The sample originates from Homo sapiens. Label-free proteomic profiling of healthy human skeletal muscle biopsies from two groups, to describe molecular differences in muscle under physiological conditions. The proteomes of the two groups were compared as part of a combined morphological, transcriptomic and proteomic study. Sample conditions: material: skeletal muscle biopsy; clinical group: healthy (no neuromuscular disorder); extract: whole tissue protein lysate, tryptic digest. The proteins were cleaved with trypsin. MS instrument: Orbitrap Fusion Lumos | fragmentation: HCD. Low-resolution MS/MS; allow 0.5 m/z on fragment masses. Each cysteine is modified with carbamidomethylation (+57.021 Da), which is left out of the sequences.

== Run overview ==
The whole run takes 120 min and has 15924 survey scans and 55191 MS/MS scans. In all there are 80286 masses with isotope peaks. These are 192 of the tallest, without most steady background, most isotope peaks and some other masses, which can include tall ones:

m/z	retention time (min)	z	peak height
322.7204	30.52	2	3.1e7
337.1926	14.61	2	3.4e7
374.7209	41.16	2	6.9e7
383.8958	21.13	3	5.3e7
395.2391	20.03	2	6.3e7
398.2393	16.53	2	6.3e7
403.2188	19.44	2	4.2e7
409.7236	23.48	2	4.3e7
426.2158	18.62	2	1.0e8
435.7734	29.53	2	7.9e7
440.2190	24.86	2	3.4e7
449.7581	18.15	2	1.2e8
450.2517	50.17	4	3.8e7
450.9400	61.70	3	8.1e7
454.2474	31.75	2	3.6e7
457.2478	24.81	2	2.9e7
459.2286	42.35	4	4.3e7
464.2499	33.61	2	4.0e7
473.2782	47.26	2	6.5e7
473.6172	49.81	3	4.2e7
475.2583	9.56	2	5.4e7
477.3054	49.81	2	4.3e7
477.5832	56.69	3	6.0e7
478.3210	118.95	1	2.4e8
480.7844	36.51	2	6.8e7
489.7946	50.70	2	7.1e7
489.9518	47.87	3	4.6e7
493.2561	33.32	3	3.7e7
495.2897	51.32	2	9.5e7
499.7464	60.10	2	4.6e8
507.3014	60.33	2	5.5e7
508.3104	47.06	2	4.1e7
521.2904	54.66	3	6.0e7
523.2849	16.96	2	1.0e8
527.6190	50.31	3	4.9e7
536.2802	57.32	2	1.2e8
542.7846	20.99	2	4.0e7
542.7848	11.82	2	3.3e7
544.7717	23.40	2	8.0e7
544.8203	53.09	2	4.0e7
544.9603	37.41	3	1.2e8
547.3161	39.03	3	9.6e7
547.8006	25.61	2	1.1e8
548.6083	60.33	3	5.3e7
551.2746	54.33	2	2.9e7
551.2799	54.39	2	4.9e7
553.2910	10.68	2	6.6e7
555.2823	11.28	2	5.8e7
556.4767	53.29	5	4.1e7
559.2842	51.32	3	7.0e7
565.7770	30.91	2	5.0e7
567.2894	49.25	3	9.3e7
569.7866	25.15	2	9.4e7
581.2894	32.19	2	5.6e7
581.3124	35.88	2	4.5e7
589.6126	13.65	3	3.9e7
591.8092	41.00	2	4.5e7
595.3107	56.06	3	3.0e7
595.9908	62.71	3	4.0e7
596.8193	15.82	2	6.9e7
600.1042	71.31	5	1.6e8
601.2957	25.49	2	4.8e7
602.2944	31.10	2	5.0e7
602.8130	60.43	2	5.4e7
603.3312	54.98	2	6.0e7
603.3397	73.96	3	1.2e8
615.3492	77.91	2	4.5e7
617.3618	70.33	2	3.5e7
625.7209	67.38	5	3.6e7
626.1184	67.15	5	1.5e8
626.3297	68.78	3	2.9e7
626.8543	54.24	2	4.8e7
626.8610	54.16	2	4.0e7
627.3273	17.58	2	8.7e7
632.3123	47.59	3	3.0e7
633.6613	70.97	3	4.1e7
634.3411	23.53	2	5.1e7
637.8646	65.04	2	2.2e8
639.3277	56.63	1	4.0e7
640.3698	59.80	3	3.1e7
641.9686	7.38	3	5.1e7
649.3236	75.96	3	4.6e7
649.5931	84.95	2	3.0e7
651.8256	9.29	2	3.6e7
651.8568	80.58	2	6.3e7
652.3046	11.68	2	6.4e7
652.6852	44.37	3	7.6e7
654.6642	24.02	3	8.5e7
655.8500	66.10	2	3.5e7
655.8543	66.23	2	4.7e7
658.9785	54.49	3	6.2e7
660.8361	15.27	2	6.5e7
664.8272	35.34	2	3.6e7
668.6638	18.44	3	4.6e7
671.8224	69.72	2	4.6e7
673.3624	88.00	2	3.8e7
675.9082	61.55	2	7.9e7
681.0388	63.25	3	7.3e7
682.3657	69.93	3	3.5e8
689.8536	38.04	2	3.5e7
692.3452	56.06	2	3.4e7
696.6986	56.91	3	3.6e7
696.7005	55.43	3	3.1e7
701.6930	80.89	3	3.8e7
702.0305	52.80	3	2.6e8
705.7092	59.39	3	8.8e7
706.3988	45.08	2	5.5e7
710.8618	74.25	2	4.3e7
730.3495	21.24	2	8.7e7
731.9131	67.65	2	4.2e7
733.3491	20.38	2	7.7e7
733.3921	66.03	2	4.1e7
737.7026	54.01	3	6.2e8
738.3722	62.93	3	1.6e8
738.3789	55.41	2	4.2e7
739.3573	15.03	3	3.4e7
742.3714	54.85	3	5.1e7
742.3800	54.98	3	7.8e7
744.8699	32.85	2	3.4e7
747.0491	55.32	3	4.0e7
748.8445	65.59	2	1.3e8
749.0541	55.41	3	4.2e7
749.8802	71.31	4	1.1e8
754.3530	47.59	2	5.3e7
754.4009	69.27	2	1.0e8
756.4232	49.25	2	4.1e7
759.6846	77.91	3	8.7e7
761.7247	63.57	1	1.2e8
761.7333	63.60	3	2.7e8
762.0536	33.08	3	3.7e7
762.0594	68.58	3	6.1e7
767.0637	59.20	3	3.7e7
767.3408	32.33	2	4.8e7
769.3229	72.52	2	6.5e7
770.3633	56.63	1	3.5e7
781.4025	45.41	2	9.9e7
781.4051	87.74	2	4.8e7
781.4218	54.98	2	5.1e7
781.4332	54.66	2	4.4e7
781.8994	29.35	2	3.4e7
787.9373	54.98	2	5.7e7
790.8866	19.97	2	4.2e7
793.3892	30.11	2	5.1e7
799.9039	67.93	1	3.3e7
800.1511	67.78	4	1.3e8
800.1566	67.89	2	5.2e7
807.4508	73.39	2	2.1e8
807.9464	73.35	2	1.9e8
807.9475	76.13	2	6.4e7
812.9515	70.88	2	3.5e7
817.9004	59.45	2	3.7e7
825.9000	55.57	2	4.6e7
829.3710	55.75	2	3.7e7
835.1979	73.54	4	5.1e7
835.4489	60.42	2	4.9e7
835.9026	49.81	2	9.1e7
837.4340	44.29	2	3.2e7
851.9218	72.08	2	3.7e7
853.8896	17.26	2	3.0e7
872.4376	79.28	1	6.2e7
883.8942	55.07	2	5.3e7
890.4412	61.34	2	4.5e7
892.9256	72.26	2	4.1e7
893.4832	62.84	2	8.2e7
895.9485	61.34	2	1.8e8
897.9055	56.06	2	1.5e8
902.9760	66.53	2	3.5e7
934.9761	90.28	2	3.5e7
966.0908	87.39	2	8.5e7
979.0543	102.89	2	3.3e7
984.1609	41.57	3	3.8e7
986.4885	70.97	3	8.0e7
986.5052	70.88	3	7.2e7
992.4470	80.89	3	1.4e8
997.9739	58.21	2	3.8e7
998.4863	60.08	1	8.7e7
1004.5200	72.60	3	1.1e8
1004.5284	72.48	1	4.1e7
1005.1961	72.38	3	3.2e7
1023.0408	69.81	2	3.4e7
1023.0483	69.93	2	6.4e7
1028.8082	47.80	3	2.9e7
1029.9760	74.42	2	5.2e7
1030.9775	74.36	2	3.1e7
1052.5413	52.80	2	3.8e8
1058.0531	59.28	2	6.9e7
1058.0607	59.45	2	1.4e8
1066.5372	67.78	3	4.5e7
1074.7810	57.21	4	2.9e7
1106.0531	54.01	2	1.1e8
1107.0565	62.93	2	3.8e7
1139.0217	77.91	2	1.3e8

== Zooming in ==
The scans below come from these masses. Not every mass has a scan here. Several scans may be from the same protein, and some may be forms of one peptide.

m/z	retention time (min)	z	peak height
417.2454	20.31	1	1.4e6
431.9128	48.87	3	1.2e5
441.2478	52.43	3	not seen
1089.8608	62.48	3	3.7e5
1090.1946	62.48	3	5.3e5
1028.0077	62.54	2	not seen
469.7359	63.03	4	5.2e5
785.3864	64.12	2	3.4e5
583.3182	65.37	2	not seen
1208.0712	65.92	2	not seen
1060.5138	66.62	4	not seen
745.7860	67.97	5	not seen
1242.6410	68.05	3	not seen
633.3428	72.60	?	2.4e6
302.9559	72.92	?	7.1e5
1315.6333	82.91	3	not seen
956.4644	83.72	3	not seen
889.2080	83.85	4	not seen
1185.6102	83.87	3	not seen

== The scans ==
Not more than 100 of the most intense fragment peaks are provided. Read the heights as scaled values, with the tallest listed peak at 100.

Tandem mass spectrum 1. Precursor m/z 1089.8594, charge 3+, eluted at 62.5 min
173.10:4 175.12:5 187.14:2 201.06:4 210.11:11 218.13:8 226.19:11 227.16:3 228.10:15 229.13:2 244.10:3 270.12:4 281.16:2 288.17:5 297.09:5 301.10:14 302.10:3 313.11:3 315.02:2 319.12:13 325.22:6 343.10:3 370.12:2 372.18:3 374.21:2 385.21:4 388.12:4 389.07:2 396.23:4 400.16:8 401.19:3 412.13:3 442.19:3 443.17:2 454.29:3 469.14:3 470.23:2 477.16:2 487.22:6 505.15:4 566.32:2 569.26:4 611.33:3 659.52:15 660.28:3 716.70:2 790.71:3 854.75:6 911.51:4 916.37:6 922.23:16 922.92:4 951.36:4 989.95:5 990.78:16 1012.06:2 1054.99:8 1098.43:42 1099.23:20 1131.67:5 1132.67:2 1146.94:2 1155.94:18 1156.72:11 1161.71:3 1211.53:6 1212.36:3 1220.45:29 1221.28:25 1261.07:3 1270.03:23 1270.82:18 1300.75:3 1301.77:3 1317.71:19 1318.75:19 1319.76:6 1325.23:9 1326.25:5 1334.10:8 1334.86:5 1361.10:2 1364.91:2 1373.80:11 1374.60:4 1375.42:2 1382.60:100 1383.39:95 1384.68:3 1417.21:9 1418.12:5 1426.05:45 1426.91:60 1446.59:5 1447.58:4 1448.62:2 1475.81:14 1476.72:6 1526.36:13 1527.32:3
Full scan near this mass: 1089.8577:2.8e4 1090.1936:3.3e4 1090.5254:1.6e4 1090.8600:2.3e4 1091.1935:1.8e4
What it could be:
#1 GCTVSPQVEDSEGTIQFDGEGYALVSRPIR (99%)
From: Laminin subunit alpha-2 (LAMA2, P24043)
What each peak is:
m/z 175.12: y(1)
m/z 218.13: b(2)
m/z 288.17: y(2)
m/z 301.10: b(3)-H2O
m/z 319.12: b(3)
m/z 385.21: y(3)
m/z 400.16: b(4)-H2O
m/z 401.19: b(4)-H2O 13C
m/z 487.22: b(5)-H2O
m/z 505.15: b(5)
m/z 611.33: y(5)-NH3
m/z 659.52: y(12) 2+
m/z 922.23: y(25) 3+
m/z 1098.43: y(20) 2+
m/z 1131.67: y(10)
m/z 1132.67: y(10) 13C
m/z 1155.94: y(21) 2+
m/z 1220.45: y(22) 2+
m/z 1270.03: y(23) 2+
m/z 1317.71: y(12)
m/z 1334.10: y(24) 2+
m/z 1382.60: y(25) 2+
m/z 1426.05: y(26) 2+

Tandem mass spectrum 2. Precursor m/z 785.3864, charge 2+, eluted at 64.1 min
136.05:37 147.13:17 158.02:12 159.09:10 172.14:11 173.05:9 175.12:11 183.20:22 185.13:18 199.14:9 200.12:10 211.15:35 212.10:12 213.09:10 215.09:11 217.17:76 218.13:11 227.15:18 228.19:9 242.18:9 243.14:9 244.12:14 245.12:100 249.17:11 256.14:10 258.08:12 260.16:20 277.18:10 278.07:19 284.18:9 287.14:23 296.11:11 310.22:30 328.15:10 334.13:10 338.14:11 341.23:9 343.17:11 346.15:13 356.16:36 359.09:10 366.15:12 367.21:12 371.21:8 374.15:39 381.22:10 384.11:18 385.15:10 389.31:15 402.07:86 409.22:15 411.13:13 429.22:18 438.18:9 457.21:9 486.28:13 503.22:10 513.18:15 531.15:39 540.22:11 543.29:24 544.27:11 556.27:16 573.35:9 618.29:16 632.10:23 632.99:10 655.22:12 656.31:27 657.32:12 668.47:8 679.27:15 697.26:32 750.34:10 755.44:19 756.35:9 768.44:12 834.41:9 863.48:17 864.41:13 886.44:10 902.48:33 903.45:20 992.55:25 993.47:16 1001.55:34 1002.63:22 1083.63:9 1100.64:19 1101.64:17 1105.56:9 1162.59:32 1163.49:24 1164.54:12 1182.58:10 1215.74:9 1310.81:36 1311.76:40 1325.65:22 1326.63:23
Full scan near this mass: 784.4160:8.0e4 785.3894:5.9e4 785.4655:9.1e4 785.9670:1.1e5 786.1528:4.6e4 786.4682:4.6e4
What it could be:
#1 MLYGLENMTQELK (99%)
From: Laminin subunit alpha-2 (LAMA2, P24043)
What each peak is:
m/z 136.05: imm(Y)
m/z 147.13: y(1)
m/z 217.17: a(2)
m/z 227.15: b(2)-H2O
m/z 242.18: y(2)-H2O
m/z 245.12: b(2)
m/z 260.16: y(2)
m/z 371.21: y(3)-H2O
m/z 389.31: y(3)
m/z 618.29: y(5)
m/z 863.48: y(7)
m/z 992.55: y(8)
m/z 993.47: y(8) 13C
m/z 1105.56: y(9)
m/z 1162.59: y(10)
m/z 1325.65: y(11)
m/z 1326.63: y(11) 13C

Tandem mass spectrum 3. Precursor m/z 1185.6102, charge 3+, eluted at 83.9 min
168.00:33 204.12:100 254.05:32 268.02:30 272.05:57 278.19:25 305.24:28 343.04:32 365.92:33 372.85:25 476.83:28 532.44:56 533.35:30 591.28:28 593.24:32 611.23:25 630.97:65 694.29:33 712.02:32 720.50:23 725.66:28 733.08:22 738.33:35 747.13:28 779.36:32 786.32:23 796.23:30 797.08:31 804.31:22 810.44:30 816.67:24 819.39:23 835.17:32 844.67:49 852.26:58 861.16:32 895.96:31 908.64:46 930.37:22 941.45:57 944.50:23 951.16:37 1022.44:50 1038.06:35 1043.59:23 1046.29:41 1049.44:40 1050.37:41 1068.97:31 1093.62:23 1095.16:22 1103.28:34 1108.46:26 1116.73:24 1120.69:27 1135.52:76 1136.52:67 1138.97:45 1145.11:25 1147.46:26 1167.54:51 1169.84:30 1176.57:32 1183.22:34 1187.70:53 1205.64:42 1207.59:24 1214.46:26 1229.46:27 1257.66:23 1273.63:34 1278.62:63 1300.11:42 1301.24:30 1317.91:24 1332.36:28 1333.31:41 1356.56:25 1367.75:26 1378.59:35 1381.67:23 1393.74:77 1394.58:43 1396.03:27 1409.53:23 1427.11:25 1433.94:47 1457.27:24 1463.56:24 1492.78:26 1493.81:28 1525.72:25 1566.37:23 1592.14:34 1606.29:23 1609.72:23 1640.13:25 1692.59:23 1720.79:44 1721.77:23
What it could be:
#1 ASIVPSTHHSTSPPGYTILDVDANAMLFVGGLTGK as its M+1 isotope (99%)
From: Laminin subunit alpha-2 (LAMA2, P24043)
What each peak is:
m/z 204.12: y(2)
m/z 272.05: b(3)
m/z 305.24: y(3)
m/z 532.44: y(6)
m/z 747.13: y(15) 2+
m/z 804.31: y(16) 2+
m/z 810.44: b(16) 2+
m/z 861.16: y(17) 2+ or b(17) 2+
m/z 930.37: b(9)
m/z 1022.44: y(10)
m/z 1046.29: b(31) 3+
m/z 1049.44: y(20) 2+
m/z 1093.62: y(11)
m/z 1095.16: y(32) 3+
m/z 1138.97: b(22) 2+
m/z 1205.64: b(12)
m/z 1207.59: y(12)
m/z 1257.66: b(25)-H2O 2+
m/z 1278.62: y(13)
m/z 1332.36: b(26) 2+
m/z 1381.67: b(14)-H2O or y(27) 2+
m/z 1393.74: y(14)
m/z 1394.58: y(14) 13C
m/z 1492.78: y(15)
m/z 1493.81: y(15) 13C
m/z 1592.14: y(31) 2+
m/z 1720.79: y(17) or b(17)

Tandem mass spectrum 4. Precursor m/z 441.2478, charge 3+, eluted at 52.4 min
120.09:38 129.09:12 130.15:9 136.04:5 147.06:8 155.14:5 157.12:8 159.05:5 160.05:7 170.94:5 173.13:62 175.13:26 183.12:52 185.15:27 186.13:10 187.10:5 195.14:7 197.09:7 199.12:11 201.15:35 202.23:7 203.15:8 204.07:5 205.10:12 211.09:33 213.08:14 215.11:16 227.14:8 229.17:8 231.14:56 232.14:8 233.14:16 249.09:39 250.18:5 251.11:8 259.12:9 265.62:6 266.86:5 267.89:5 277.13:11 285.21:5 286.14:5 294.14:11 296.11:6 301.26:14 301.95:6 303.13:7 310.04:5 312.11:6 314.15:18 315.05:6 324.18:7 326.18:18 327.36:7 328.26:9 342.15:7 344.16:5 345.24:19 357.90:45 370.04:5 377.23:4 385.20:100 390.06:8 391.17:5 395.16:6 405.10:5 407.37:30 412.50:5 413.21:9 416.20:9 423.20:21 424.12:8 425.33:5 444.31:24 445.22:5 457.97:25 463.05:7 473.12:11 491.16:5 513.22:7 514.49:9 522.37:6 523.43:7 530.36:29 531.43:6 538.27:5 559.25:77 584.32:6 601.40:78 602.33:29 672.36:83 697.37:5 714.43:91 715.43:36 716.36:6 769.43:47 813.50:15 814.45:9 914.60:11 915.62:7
What it could be:
#1 EFMTVLANLKR (99%)
From: Laminin subunit alpha-2 (LAMA2, P24043)
What each peak is:
m/z 120.09: imm(F)
m/z 175.13: y(1)
m/z 201.15: y(5) 3+
m/z 249.09: a(2)
m/z 259.12: b(2)-H2O
m/z 277.13: b(2)
m/z 301.26: y(5) 2+
m/z 303.13: y(2)
m/z 357.90: y(6) 2+
m/z 407.37: y(7) 2+
m/z 416.20: y(3)
m/z 457.97: y(8) 2+
m/z 491.16: b(4)-H2O
m/z 514.49: y(9)-H2O 2+
m/z 523.43: y(9) 2+
m/z 530.36: y(4)
m/z 531.43: y(4) 13C
m/z 601.40: y(5)
m/z 602.33: y(5) 13C
m/z 714.43: y(6)
m/z 715.43: y(6) 13C
m/z 813.50: y(7)
m/z 814.45: y(7) 13C
m/z 914.60: y(8)
m/z 915.62: y(8) 13C

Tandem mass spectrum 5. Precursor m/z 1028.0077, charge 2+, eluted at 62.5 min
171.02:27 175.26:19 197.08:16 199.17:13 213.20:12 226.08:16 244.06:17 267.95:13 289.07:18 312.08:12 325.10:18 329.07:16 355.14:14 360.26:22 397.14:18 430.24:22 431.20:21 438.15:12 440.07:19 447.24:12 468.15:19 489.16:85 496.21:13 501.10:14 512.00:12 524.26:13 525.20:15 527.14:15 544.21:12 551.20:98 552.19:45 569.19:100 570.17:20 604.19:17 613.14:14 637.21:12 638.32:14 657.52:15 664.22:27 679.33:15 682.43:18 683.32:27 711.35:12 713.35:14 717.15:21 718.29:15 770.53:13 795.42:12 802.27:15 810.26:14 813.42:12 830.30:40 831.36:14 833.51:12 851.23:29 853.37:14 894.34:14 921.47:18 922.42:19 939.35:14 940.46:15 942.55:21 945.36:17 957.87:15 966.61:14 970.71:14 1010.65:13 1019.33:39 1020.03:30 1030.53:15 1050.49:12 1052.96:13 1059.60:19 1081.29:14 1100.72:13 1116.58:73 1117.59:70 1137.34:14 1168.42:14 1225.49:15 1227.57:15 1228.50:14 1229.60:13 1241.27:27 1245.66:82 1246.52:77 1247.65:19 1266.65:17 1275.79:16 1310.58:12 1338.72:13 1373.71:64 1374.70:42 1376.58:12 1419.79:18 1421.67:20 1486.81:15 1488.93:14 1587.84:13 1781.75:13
What it could be:
#1 (-17.03)-QIENTLKEGNDILDEANR (99%)
From: Laminin subunit alpha-2 (LAMA2, P24043)
What each peak is:
m/z 175.26: y(1)
m/z 197.08: a(2)
m/z 289.07: y(2)
m/z 360.26: y(3)
m/z 440.07: a(4)
m/z 468.15: b(4)
m/z 489.16: y(4)
m/z 551.20: b(5)-H2O
m/z 552.19: b(5)-H2O 13C
m/z 569.19: b(5)
m/z 570.17: b(5) 13C
m/z 604.19: y(5)
m/z 664.22: b(6)-H2O
m/z 682.43: b(6)
m/z 717.15: y(6)
m/z 810.26: b(7)
m/z 813.42: y(7)-NH3
m/z 830.30: y(7)
m/z 831.36: y(7) 13C
m/z 921.47: b(8)-H2O
m/z 922.42: b(8)-NH3
m/z 939.35: b(8)
m/z 945.36: y(8)
m/z 1019.33: p-H2O 2+
m/z 1059.60: y(9)
m/z 1116.58: y(10)
m/z 1225.49: b(11)
m/z 1227.57: y(11)-H2O
m/z 1228.50: y(11)-H2O 13C
m/z 1245.66: y(11)
m/z 1246.52: y(11) 13C
m/z 1338.72: b(12)
m/z 1373.71: y(12)
m/z 1374.70: y(12) 13C
m/z 1486.81: y(13)
m/z 1587.84: y(14)

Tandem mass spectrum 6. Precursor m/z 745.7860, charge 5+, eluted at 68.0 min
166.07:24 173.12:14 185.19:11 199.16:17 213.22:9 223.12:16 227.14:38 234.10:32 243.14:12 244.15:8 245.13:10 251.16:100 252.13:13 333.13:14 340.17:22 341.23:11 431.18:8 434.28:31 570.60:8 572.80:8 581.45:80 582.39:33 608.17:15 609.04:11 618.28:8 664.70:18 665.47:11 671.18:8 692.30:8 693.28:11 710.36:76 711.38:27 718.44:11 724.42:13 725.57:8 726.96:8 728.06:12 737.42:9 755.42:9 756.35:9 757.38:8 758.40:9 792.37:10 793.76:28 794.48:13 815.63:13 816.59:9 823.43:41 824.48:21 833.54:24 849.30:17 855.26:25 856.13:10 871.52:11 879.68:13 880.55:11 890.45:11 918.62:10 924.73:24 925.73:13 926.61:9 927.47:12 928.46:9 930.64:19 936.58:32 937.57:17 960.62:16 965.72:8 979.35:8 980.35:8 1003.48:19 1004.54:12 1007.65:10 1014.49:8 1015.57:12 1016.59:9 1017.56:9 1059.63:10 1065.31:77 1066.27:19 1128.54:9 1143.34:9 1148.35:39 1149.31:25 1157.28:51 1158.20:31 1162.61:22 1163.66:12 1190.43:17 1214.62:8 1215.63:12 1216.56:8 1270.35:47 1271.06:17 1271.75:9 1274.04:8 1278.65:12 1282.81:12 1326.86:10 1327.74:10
What it could be:
#1 IHPLENGEIHISLINGRPSADDPSPELLEFTSAR (99%)
From: Laminin subunit alpha-2 (LAMA2, P24043)
What each peak is:
m/z 223.12: a(2)
m/z 251.16: b(2)
m/z 333.13: y(3)
m/z 434.28: y(4)
m/z 581.45: y(5)
m/z 582.39: y(5) 13C
m/z 671.18: b(12) 2+
m/z 692.30: y(6)-H2O
m/z 693.28: y(6)-NH3
m/z 710.36: y(6)
m/z 711.38: y(6) 13C
m/z 823.43: y(7)
m/z 824.48: y(7) 13C
m/z 890.45: b(8)
m/z 936.58: y(8)
m/z 937.57: y(8) 13C
m/z 1003.48: b(9)
m/z 1004.54: b(9) 13C
m/z 1162.61: y(10)
m/z 1163.66: y(10) 13C

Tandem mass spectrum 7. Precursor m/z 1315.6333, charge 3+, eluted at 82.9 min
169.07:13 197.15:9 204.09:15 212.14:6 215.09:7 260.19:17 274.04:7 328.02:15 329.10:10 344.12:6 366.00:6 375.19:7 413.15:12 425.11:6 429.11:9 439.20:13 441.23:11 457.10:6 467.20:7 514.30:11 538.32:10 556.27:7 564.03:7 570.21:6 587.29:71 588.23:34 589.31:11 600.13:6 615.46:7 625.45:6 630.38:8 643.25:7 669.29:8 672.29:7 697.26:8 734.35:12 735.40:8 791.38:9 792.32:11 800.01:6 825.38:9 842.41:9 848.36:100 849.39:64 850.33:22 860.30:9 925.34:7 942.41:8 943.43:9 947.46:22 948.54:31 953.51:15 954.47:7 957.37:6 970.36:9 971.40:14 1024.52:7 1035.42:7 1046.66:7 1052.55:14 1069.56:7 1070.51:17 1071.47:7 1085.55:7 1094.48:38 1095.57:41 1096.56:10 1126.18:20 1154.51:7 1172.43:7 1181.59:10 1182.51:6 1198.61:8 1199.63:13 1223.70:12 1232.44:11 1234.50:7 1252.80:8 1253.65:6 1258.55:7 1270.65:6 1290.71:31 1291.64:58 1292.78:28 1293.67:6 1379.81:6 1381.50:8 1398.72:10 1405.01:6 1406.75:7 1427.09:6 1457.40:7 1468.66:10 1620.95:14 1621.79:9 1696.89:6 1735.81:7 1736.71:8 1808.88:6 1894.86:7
What it could be:
#1 IELTVDGNQVEAQSPNPASTSADTNDPVFVGGFPDDLK (90%)
From: Laminin subunit alpha-2 (LAMA2, P24043)
What each peak is:
m/z 215.09: a(2)
m/z 260.19: y(2)
m/z 375.19: y(3)
m/z 439.20: b(4)-H2O
m/z 538.32: b(5)-H2O
m/z 556.27: b(5)
m/z 570.21: y(5)-NH3
m/z 587.29: y(5)
m/z 588.23: y(5) 13C
m/z 734.35: y(6)
m/z 791.38: y(7)
m/z 825.38: b(8)-NH3
m/z 842.41: b(8)
m/z 848.36: y(8)
m/z 849.39: y(8) 13C
m/z 942.41: a(9)
m/z 947.46: y(9)
m/z 953.51: b(9)-NH3
m/z 954.47: b(9)-NH3 13C
m/z 970.36: b(9)
m/z 1052.55: b(10)-NH3
m/z 1069.56: b(10)
m/z 1070.51: b(21) 2+
m/z 1094.48: y(10)
m/z 1181.59: b(11)-NH3
m/z 1198.61: b(11)
m/z 1270.65: b(25) 2+
m/z 1290.71: y(12)
m/z 1620.95: y(15)
m/z 1621.79: y(15) 13C
m/z 1735.81: y(16)

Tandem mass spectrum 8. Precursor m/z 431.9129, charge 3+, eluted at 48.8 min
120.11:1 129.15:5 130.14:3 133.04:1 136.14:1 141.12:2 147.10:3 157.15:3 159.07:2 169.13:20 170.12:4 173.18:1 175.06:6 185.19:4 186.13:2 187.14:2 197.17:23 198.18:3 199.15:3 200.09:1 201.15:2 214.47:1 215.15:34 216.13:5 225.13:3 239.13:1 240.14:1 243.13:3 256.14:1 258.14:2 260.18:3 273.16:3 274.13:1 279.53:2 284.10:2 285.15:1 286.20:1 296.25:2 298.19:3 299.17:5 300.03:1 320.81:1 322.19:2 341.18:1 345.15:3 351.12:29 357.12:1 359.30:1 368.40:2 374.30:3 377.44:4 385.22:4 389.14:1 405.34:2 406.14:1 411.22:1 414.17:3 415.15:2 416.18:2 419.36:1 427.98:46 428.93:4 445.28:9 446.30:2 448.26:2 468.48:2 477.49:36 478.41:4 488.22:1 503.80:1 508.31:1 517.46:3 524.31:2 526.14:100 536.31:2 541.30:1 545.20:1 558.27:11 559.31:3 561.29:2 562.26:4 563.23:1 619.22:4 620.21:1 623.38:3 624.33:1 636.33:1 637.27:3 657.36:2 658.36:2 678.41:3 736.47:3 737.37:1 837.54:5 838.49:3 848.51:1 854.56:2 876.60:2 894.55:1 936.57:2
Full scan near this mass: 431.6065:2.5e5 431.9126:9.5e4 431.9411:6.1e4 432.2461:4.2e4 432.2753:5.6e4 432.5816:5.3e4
What it could be:
#1 KEFMTVLANLK (99%)
From: Laminin subunit alpha-2 (LAMA2, P24043)
What each peak is:
m/z 147.10: y(1)
m/z 243.13: y(2)-NH3
m/z 260.18: y(2)
m/z 374.30: y(3)
m/z 405.34: b(3)
m/z 445.28: y(4)
m/z 446.30: y(4) 13C
m/z 536.31: b(4)
m/z 558.27: y(5)
m/z 559.31: y(5) 13C
m/z 637.27: b(5)
m/z 736.47: b(6)
m/z 737.37: b(6) 13C

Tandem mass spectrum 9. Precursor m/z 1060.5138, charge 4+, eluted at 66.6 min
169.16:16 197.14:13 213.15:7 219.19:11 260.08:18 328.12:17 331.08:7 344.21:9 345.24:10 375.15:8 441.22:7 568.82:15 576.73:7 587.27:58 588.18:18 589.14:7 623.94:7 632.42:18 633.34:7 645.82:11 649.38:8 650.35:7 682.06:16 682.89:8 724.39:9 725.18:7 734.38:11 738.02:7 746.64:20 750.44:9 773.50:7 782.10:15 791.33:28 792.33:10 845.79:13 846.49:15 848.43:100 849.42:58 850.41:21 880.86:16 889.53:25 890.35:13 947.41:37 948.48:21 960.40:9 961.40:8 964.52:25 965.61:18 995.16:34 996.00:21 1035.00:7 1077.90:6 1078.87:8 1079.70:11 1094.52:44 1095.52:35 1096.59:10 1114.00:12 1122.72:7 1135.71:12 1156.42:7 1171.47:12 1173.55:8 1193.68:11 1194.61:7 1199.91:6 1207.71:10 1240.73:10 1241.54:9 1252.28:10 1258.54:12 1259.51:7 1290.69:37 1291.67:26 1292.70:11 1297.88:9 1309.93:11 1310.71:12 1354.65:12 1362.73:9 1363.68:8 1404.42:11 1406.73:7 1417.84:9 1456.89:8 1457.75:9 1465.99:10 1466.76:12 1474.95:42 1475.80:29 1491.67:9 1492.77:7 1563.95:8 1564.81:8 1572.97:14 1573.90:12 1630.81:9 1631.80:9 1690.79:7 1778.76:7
What it could be:
#1 HRIELTVDGNQVEAQSPNPASTSADTNDPVFVGGFPDDLK as its M+1 isotope (70%)
#2 HRIELTVDGNQVEAQSPN(+0.98)PASTSADTNDPVFVGGFPDDLK (5%)
#3 anything else (25%)
From: Laminin subunit alpha-2 (LAMA2, P24043), if the peptide is right
What each peak is (best match):
m/z 260.08: y(2)
m/z 375.15: y(3)
m/z 587.27: y(5)
m/z 588.18: y(5) 13C
m/z 632.42: b(11) 2+ or b(5)-NH3
m/z 645.82: y(12) 2+
m/z 649.38: b(5)
m/z 682.06: b(12) 2+
m/z 734.38: y(6)
m/z 746.64: b(13) 2+
m/z 750.44: b(6)
m/z 782.10: b(14) 2+
m/z 791.33: y(7)
m/z 792.33: y(7) 13C
m/z 848.43: y(8)
m/z 889.53: b(16) 2+
m/z 947.41: y(9)
m/z 948.48: y(9) 13C
m/z 964.52: b(8)
m/z 965.61: b(8) 13C
m/z 995.16: b(18) 2+
m/z 1078.87: b(20) 2+
m/z 1094.52: y(10)
m/z 1095.52: y(10) 13C
m/z 1114.00: b(21)-NH3 2+ or b(21)-H2O 2+
m/z 1122.72: b(21) 2+
m/z 1193.68: y(11)
m/z 1194.61: y(11) 13C
m/z 1207.71: b(23)-H2O 2+
m/z 1252.28: b(24) 2+
m/z 1290.69: y(12)
m/z 1291.67: y(12) 13C
m/z 1309.93: b(25) 2+
m/z 1362.73: b(12)
m/z 1363.68: b(12) 13C
m/z 1474.95: b(28) 2+
m/z 1491.67: b(13)
m/z 1492.77: b(13) 13C
m/z 1563.95: b(30)-H2O 2+
m/z 1572.97: b(30) 2+
m/z 1690.79: b(15)

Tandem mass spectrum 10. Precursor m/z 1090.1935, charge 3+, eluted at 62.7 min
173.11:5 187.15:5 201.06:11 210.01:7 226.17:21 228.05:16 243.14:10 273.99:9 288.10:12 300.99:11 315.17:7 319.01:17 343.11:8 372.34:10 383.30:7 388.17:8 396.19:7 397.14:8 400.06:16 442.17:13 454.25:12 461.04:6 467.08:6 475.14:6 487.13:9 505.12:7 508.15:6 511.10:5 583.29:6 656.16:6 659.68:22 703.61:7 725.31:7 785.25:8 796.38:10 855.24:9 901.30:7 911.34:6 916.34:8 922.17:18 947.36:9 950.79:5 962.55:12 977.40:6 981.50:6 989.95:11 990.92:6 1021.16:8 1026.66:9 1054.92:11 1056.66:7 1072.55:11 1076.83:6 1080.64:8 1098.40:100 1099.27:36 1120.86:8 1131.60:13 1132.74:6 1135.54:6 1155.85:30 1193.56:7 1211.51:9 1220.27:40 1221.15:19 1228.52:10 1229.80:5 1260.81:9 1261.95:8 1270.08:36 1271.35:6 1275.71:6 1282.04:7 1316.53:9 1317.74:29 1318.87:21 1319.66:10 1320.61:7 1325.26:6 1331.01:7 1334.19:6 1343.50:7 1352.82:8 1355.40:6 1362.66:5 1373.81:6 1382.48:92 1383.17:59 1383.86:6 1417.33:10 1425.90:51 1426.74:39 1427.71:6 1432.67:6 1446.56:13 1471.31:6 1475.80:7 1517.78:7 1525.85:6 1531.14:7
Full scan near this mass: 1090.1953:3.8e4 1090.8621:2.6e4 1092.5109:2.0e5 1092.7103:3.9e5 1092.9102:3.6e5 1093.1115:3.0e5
What it could be:
#1 GCTVSPQVEDSEGTIQFDGEGYALVSRPIR as its M+1 isotope (75%)
#2 GCTVSPQVEDSEGTIQ(+0.98)FDGEGYALVSRPIR (10%)
#3 anything else (15%)
From: Laminin subunit alpha-2 (LAMA2, P24043)
What each peak is (best match):
m/z 288.10: y(2)
m/z 300.99: b(3)-H2O
m/z 319.01: b(3)
m/z 400.06: b(4)-H2O
m/z 487.13: b(5)-H2O
m/z 505.12: b(5)
m/z 989.95: y(18) 2+
m/z 1054.92: y(19) 2+
m/z 1056.66: y(9)-H2O
m/z 1098.40: y(20) 2+
m/z 1131.60: y(10)
m/z 1132.74: y(10) 13C
m/z 1155.85: y(21) 2+
m/z 1220.27: y(22) 2+
m/z 1260.81: y(11) or y(23)-H2O 2+
m/z 1270.08: y(23) 2+
m/z 1317.74: y(12)
m/z 1318.87: y(12) 13C
m/z 1382.48: y(25) 2+
m/z 1425.90: y(26) 2+
m/z 1432.67: y(13)
m/z 1525.85: y(28) 2+

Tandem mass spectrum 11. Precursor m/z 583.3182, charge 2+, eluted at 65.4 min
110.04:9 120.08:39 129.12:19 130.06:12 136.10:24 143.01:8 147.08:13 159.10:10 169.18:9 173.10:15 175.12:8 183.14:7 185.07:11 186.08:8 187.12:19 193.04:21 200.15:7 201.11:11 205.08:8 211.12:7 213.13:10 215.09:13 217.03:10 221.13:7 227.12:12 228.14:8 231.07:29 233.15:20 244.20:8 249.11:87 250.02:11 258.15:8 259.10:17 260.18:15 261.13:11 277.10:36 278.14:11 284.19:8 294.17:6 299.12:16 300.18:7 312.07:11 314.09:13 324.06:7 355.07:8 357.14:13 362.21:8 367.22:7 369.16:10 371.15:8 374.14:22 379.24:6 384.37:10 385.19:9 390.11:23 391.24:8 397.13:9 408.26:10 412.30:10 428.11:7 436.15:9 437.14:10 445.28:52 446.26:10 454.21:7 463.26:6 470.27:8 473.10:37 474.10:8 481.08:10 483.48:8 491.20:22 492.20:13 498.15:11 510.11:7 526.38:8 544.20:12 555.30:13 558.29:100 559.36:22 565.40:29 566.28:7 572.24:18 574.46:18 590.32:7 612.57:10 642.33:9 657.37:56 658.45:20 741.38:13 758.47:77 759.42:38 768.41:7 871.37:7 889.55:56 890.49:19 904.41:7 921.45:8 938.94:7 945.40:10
Against scan 8, the neutral mass is about 128.10 Da lighter. The peaks in common include scan 8's y(1), y(2), y(3), y(4) and y(5). Shifted by that mass: that scan's b(3) to 277.10 (b(2) here), b(4) to 408.26 (b(3) here).
What it could be:
#1 EFMTVLANLK (99%)
From: Laminin subunit alpha-2 (LAMA2, P24043)
What each peak is:
m/z 120.08: imm(F)
m/z 129.12: y(1)-H2O
m/z 147.08: y(1)
m/z 249.11: a(2)
m/z 259.10: b(2)-H2O
m/z 260.18: y(2)
m/z 277.10: b(2)
m/z 374.14: y(3)
m/z 390.11: b(3)-H2O
m/z 391.24: b(3)-H2O 13C
m/z 408.26: b(3)
m/z 445.28: y(4)
m/z 446.26: y(4) 13C
m/z 491.20: b(4)-H2O
m/z 558.29: y(5)
m/z 559.36: y(5) 13C
m/z 574.46: p-H2O 2+
m/z 590.32: b(5)-H2O
m/z 657.37: y(6)
m/z 658.45: y(6) 13C
m/z 741.38: y(7)-NH3
m/z 758.47: y(7)
m/z 759.42: y(7) 13C
m/z 889.55: y(8)
m/z 890.49: y(8) 13C

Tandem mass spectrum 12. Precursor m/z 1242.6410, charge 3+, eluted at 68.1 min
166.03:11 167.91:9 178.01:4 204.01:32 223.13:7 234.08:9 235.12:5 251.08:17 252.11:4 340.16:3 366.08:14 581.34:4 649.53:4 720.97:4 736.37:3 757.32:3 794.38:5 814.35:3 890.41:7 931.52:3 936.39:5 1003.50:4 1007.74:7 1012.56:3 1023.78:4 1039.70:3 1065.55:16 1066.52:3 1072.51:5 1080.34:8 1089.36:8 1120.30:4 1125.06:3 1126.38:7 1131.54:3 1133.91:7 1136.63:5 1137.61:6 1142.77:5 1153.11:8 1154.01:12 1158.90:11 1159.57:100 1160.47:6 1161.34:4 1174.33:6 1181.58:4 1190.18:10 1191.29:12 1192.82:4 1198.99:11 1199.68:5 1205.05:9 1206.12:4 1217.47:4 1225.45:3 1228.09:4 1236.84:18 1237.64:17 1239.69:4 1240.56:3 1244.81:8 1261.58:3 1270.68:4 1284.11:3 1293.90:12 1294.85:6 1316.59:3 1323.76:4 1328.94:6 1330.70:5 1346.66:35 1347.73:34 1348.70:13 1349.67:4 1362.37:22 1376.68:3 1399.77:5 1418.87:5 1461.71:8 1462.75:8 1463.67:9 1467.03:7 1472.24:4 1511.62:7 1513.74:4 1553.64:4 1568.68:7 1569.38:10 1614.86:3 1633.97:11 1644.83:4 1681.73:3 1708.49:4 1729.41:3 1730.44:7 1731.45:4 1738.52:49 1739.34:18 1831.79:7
What it could be:
#1 IHPLENGEIHISLINGRPSADDPSPELLEFTSAR as its M+1 isotope (35%)
#2 IHPLENGEIHISLIN(+0.98)GRPSADDPSPELLEFTSAR (5%)
#3 anything else (60%)
From: Laminin subunit alpha-2 (LAMA2, P24043), if the peptide is right
What each peak is (best match):
m/z 223.13: a(2)
m/z 234.08: b(2)-NH3
m/z 251.08: b(2)
m/z 581.34: y(5)
m/z 890.41: b(8)
m/z 936.39: y(8)
m/z 1003.50: b(9)
m/z 1039.70: b(19) 2+
m/z 1065.55: y(9)
m/z 1066.52: y(9) 13C
m/z 1136.63: y(21) 2+
m/z 1158.90: y(32) 3+
m/z 1190.18: b(22) 2+
m/z 1205.05: y(33) 3+
m/z 1236.84: y(23) 2+
m/z 1330.70: b(25) 2+
m/z 1346.66: y(12)
m/z 1347.73: y(12) 13C
m/z 1461.71: y(13)
m/z 1462.75: y(13) 13C
m/z 1831.79: y(17)

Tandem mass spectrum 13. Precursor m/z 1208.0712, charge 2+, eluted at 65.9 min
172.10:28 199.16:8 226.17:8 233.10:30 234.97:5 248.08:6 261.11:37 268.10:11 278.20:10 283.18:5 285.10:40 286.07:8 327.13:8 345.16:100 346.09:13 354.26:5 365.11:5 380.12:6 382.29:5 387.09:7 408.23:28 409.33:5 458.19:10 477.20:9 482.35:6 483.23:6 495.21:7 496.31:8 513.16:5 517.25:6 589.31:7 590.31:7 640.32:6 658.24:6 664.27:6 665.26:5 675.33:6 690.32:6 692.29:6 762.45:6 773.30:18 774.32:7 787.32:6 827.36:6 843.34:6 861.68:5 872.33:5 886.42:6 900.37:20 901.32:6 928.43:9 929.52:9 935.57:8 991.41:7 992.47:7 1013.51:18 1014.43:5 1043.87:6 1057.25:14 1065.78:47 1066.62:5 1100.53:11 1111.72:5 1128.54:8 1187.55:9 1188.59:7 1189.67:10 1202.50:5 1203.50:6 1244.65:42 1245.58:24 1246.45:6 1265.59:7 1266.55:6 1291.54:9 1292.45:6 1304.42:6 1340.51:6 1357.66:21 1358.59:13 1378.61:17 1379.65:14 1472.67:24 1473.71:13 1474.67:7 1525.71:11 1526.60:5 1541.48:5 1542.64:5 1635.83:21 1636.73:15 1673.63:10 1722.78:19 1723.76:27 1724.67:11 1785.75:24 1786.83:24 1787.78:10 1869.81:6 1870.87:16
What it could be:
#1 NGLPYFSYDLGSGDTHTMIPTK as its M+1 isotope (99%)
From: Laminin subunit alpha-2 (LAMA2, P24043)
What each peak is:
m/z 172.10: b(2)
m/z 248.08: y(2)
m/z 268.10: b(3)-NH3
m/z 285.10: b(3)
m/z 327.13: y(3)-H2O
m/z 345.16: y(3)
m/z 354.26: a(4)
m/z 365.11: b(4)-NH3
m/z 382.29: b(4)
m/z 458.19: y(4)
m/z 517.25: a(5)
m/z 589.31: y(5)
m/z 664.27: a(6)
m/z 675.33: b(6)-NH3
m/z 690.32: y(6)
m/z 692.29: b(6)
m/z 762.45: b(7)-NH3
m/z 827.36: y(7)
m/z 928.43: y(8)
m/z 935.57: y(17) 2+
m/z 1065.78: y(19) 2+
m/z 1100.53: y(10)
m/z 1187.55: y(11)
m/z 1188.59: y(11) 13C
m/z 1244.65: y(12)
m/z 1245.58: y(12) 13C
m/z 1357.66: y(13)
m/z 1358.59: y(13) 13C
m/z 1472.67: y(14)
m/z 1473.71: y(14) 13C
m/z 1635.83: y(15)
m/z 1636.73: y(15) 13C
m/z 1722.78: y(16)
m/z 1869.81: y(17)

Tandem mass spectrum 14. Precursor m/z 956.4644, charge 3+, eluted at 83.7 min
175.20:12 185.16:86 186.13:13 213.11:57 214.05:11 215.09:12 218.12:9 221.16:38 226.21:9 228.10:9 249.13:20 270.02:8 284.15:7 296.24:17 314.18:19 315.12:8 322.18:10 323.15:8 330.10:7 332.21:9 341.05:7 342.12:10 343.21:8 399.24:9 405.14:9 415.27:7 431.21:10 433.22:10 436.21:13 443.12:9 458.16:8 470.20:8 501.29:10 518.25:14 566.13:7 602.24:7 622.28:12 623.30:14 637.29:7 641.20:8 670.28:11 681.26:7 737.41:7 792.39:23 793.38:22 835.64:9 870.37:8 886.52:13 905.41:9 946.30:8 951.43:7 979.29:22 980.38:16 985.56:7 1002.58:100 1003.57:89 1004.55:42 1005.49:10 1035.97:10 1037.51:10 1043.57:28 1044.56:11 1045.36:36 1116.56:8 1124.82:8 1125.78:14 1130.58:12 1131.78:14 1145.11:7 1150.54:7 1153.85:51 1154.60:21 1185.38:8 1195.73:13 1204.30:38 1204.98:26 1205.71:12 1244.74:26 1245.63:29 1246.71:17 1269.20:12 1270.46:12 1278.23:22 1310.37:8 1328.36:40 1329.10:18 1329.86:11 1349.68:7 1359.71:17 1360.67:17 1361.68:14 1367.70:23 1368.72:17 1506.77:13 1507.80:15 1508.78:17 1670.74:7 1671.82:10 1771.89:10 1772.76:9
What it could be:
#1 VITFTGCMGETYFDN(+0.98)KPIGLWNFR (85%)
#2 anything else (15%)
From: Laminin subunit alpha-2 (LAMA2, P24043)
What each peak is:
m/z 175.20: y(1)
m/z 185.16: a(2)
m/z 213.11: b(2)
m/z 296.24: b(3)-H2O
m/z 314.18: b(3)
m/z 322.18: y(2)
m/z 433.22: a(4)
m/z 436.21: y(3)
m/z 602.24: b(6)-NH3
m/z 622.28: y(4)
m/z 623.30: y(10) 2+
m/z 792.39: y(6)
m/z 886.52: y(14) 2+
m/z 905.41: y(7)
m/z 951.43: y(15) 2+
m/z 985.56: y(8)-NH3
m/z 1002.58: y(8)
m/z 1035.97: y(17)-H2O 2+
m/z 1045.36: y(17) 2+
m/z 1130.58: y(9)
m/z 1153.85: y(19) 2+
m/z 1204.30: y(20) 2+
m/z 1245.63: y(10)
m/z 1246.71: y(10) 13C
m/z 1328.36: y(22) 2+
m/z 1360.67: y(11)
m/z 1361.68: y(11) 13C
m/z 1507.80: y(12)
m/z 1508.78: y(12) 13C
m/z 1670.74: y(13)
m/z 1771.89: y(14)
m/z 1772.76: y(14) 13C

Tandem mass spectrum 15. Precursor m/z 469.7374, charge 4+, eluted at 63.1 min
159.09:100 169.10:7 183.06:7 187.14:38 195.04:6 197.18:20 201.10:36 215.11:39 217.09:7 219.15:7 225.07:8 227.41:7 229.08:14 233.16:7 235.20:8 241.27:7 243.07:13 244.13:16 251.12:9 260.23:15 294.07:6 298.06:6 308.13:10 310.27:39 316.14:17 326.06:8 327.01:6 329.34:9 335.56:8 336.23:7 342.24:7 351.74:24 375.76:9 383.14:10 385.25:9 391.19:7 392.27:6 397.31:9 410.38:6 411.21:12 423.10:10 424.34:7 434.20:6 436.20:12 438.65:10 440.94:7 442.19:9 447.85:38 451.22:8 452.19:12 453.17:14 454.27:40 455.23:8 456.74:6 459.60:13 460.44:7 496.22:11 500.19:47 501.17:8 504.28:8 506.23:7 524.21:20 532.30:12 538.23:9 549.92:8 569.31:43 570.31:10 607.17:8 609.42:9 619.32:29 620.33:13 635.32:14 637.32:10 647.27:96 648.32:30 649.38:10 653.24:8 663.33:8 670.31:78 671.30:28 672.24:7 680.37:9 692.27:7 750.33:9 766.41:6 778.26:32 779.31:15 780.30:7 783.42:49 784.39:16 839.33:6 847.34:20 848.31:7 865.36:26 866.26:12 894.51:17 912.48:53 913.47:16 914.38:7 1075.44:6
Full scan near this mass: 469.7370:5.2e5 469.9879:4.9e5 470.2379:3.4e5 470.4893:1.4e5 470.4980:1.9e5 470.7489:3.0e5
What it could be:
#1 DLRDFMSVELTDGHIK (99%)
From: Laminin subunit alpha-2 (LAMA2, P24043)
What each peak is:
m/z 201.10: a(2)
m/z 229.08: b(2)
m/z 260.23: y(2)
m/z 385.25: b(3)
m/z 397.31: y(3)
m/z 436.20: y(4)-H2O
m/z 454.27: y(4)
m/z 455.23: y(4) 13C
m/z 456.74: y(8) 2+
m/z 500.19: b(4)
m/z 501.17: b(4) 13C
m/z 506.23: y(9) 2+
m/z 538.23: b(9)-H2O 2+
m/z 549.92: y(10) 2+
m/z 569.31: y(5)
m/z 570.31: y(5) 13C
m/z 619.32: a(5)
m/z 647.27: b(5)
m/z 648.32: b(5) 13C
m/z 670.31: y(6)
m/z 671.30: y(6) 13C
m/z 750.33: a(6)
m/z 766.41: y(7)-NH3
m/z 778.26: b(6)
m/z 779.31: b(6) 13C
m/z 783.42: y(7)
m/z 784.39: y(7) 13C
m/z 847.34: b(7)-H2O
m/z 865.36: b(7) or b(15) 2+
m/z 912.48: y(8)
m/z 913.47: y(8) 13C
m/z 1075.44: b(9)-H2O

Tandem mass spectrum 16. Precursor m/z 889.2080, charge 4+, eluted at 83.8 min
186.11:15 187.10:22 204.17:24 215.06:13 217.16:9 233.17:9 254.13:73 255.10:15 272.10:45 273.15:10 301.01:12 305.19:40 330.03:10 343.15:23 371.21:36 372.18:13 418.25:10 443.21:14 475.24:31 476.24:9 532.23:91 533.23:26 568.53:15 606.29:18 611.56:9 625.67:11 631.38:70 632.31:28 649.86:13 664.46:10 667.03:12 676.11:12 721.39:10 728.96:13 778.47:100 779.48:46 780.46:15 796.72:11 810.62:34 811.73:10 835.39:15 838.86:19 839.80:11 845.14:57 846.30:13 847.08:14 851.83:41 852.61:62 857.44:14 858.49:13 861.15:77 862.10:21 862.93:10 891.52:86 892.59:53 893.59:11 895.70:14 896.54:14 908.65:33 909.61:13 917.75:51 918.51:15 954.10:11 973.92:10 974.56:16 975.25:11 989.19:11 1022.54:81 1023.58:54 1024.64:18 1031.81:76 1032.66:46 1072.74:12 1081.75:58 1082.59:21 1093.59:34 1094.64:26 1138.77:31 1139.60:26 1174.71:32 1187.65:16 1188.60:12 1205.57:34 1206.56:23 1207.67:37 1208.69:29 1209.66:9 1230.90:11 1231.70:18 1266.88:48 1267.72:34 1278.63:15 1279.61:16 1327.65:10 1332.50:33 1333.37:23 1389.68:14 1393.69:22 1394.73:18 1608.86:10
What it could be:
#1 ASIVPSTHHSTSPPGYTILDVDANAMLFVGGLTGK (99%)
From: Laminin subunit alpha-2 (LAMA2, P24043)
What each peak is:
m/z 186.11: y(2)-H2O or b(4) 2+
m/z 187.10: y(2)-NH3
m/z 204.17: y(2)
m/z 254.13: b(3)-H2O
m/z 272.10: b(3)
m/z 305.19: y(3)
m/z 371.21: b(4)
m/z 372.18: b(4) 13C
m/z 418.25: y(4)
m/z 475.24: y(5)
m/z 476.24: y(5) 13C
m/z 532.23: y(6)
m/z 533.23: y(6) 13C
m/z 631.38: y(7)
m/z 632.31: y(7) 13C
m/z 728.96: b(15) 2+
m/z 778.47: y(8)
m/z 779.48: y(8) 13C
m/z 810.62: b(16) 2+
m/z 845.14: b(25) 3+
m/z 861.15: y(17) 2+ or b(17) 2+
m/z 891.52: y(9)
m/z 892.59: y(9) 13C
m/z 908.65: b(18)-H2O 2+ or y(18)-H2O 2+
m/z 917.75: y(18) 2+ or b(18) 2+
m/z 973.92: b(19) 2+
m/z 1022.54: y(10)
m/z 1023.58: y(10) 13C
m/z 1031.81: b(20) 2+
m/z 1093.59: y(11)
m/z 1094.64: y(11) 13C
m/z 1138.77: b(22) 2+
m/z 1187.65: b(12)-H2O
m/z 1188.60: b(12)-H2O 13C
m/z 1205.57: b(12)
m/z 1206.56: b(12) 13C
m/z 1207.67: y(12)
m/z 1208.69: y(12) 13C
m/z 1266.88: b(25) 2+
m/z 1278.63: y(13)
m/z 1332.50: b(26) 2+
m/z 1393.69: y(14)
m/z 1394.73: y(14) 13C

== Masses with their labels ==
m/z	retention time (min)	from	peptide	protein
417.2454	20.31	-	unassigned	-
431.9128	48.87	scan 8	KEFMTVLANLK	LAMA2
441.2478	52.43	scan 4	EFMTVLANLKR	LAMA2
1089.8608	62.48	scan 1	GCTVSPQVEDSEGTIQFDGEGYALVSRPIR	LAMA2
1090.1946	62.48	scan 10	GCTVSPQVEDSEGTIQFDGEGYALVSRPIR as its M+1 isotope (modification uncertain)	LAMA2
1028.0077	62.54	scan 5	(-17.03)-QIENTLKEGNDILDEANR	LAMA2
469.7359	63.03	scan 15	DLRDFMSVELTDGHIK	LAMA2
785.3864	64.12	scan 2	MLYGLENMTQELK	LAMA2
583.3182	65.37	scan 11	EFMTVLANLK	LAMA2
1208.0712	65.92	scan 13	NGLPYFSYDLGSGDTHTMIPTK as its M+1 isotope	LAMA2
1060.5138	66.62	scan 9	HRIELTVDGNQVEAQSPNPASTSADTNDPVFVGGFPDDLK as its M+1 isotope (uncertain)	LAMA2, if the peptide is right
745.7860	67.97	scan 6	IHPLENGEIHISLINGRPSADDPSPELLEFTSAR	LAMA2
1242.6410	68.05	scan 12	IHPLENGEIHISLINGRPSADDPSPELLEFTSAR as its M+1 isotope (only a guess)	LAMA2, if the peptide is right
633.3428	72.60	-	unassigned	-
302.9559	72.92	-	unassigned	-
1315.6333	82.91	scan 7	IELTVDGNQVEAQSPNPASTSADTNDPVFVGGFPDDLK	LAMA2
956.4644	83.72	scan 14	VITFTGCMGETYFDN(+0.98)KPIGLWNFR	LAMA2
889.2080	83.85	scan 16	ASIVPSTHHSTSPPGYTILDVDANAMLFVGGLTGK	LAMA2
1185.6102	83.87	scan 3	ASIVPSTHHSTSPPGYTILDVDANAMLFVGGLTGK as its M+1 isotope	LAMA2

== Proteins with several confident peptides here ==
- Scans 1, 2, 3, 4, 5, 6, 7, 8, 10, 11, 13, 14, 15 and 16: 12 peptides of Laminin subunit alpha-2 (LAMA2, P24043). These scans cover residues 206-239, 672-683, 1608-1620, 1827-1844, 2253-2287, 2296-2319, 2327-2356, 2384-2399, 2820-2841 and 3037-3074 of its 3122 residues. Scans 9 and 12 may belong here too.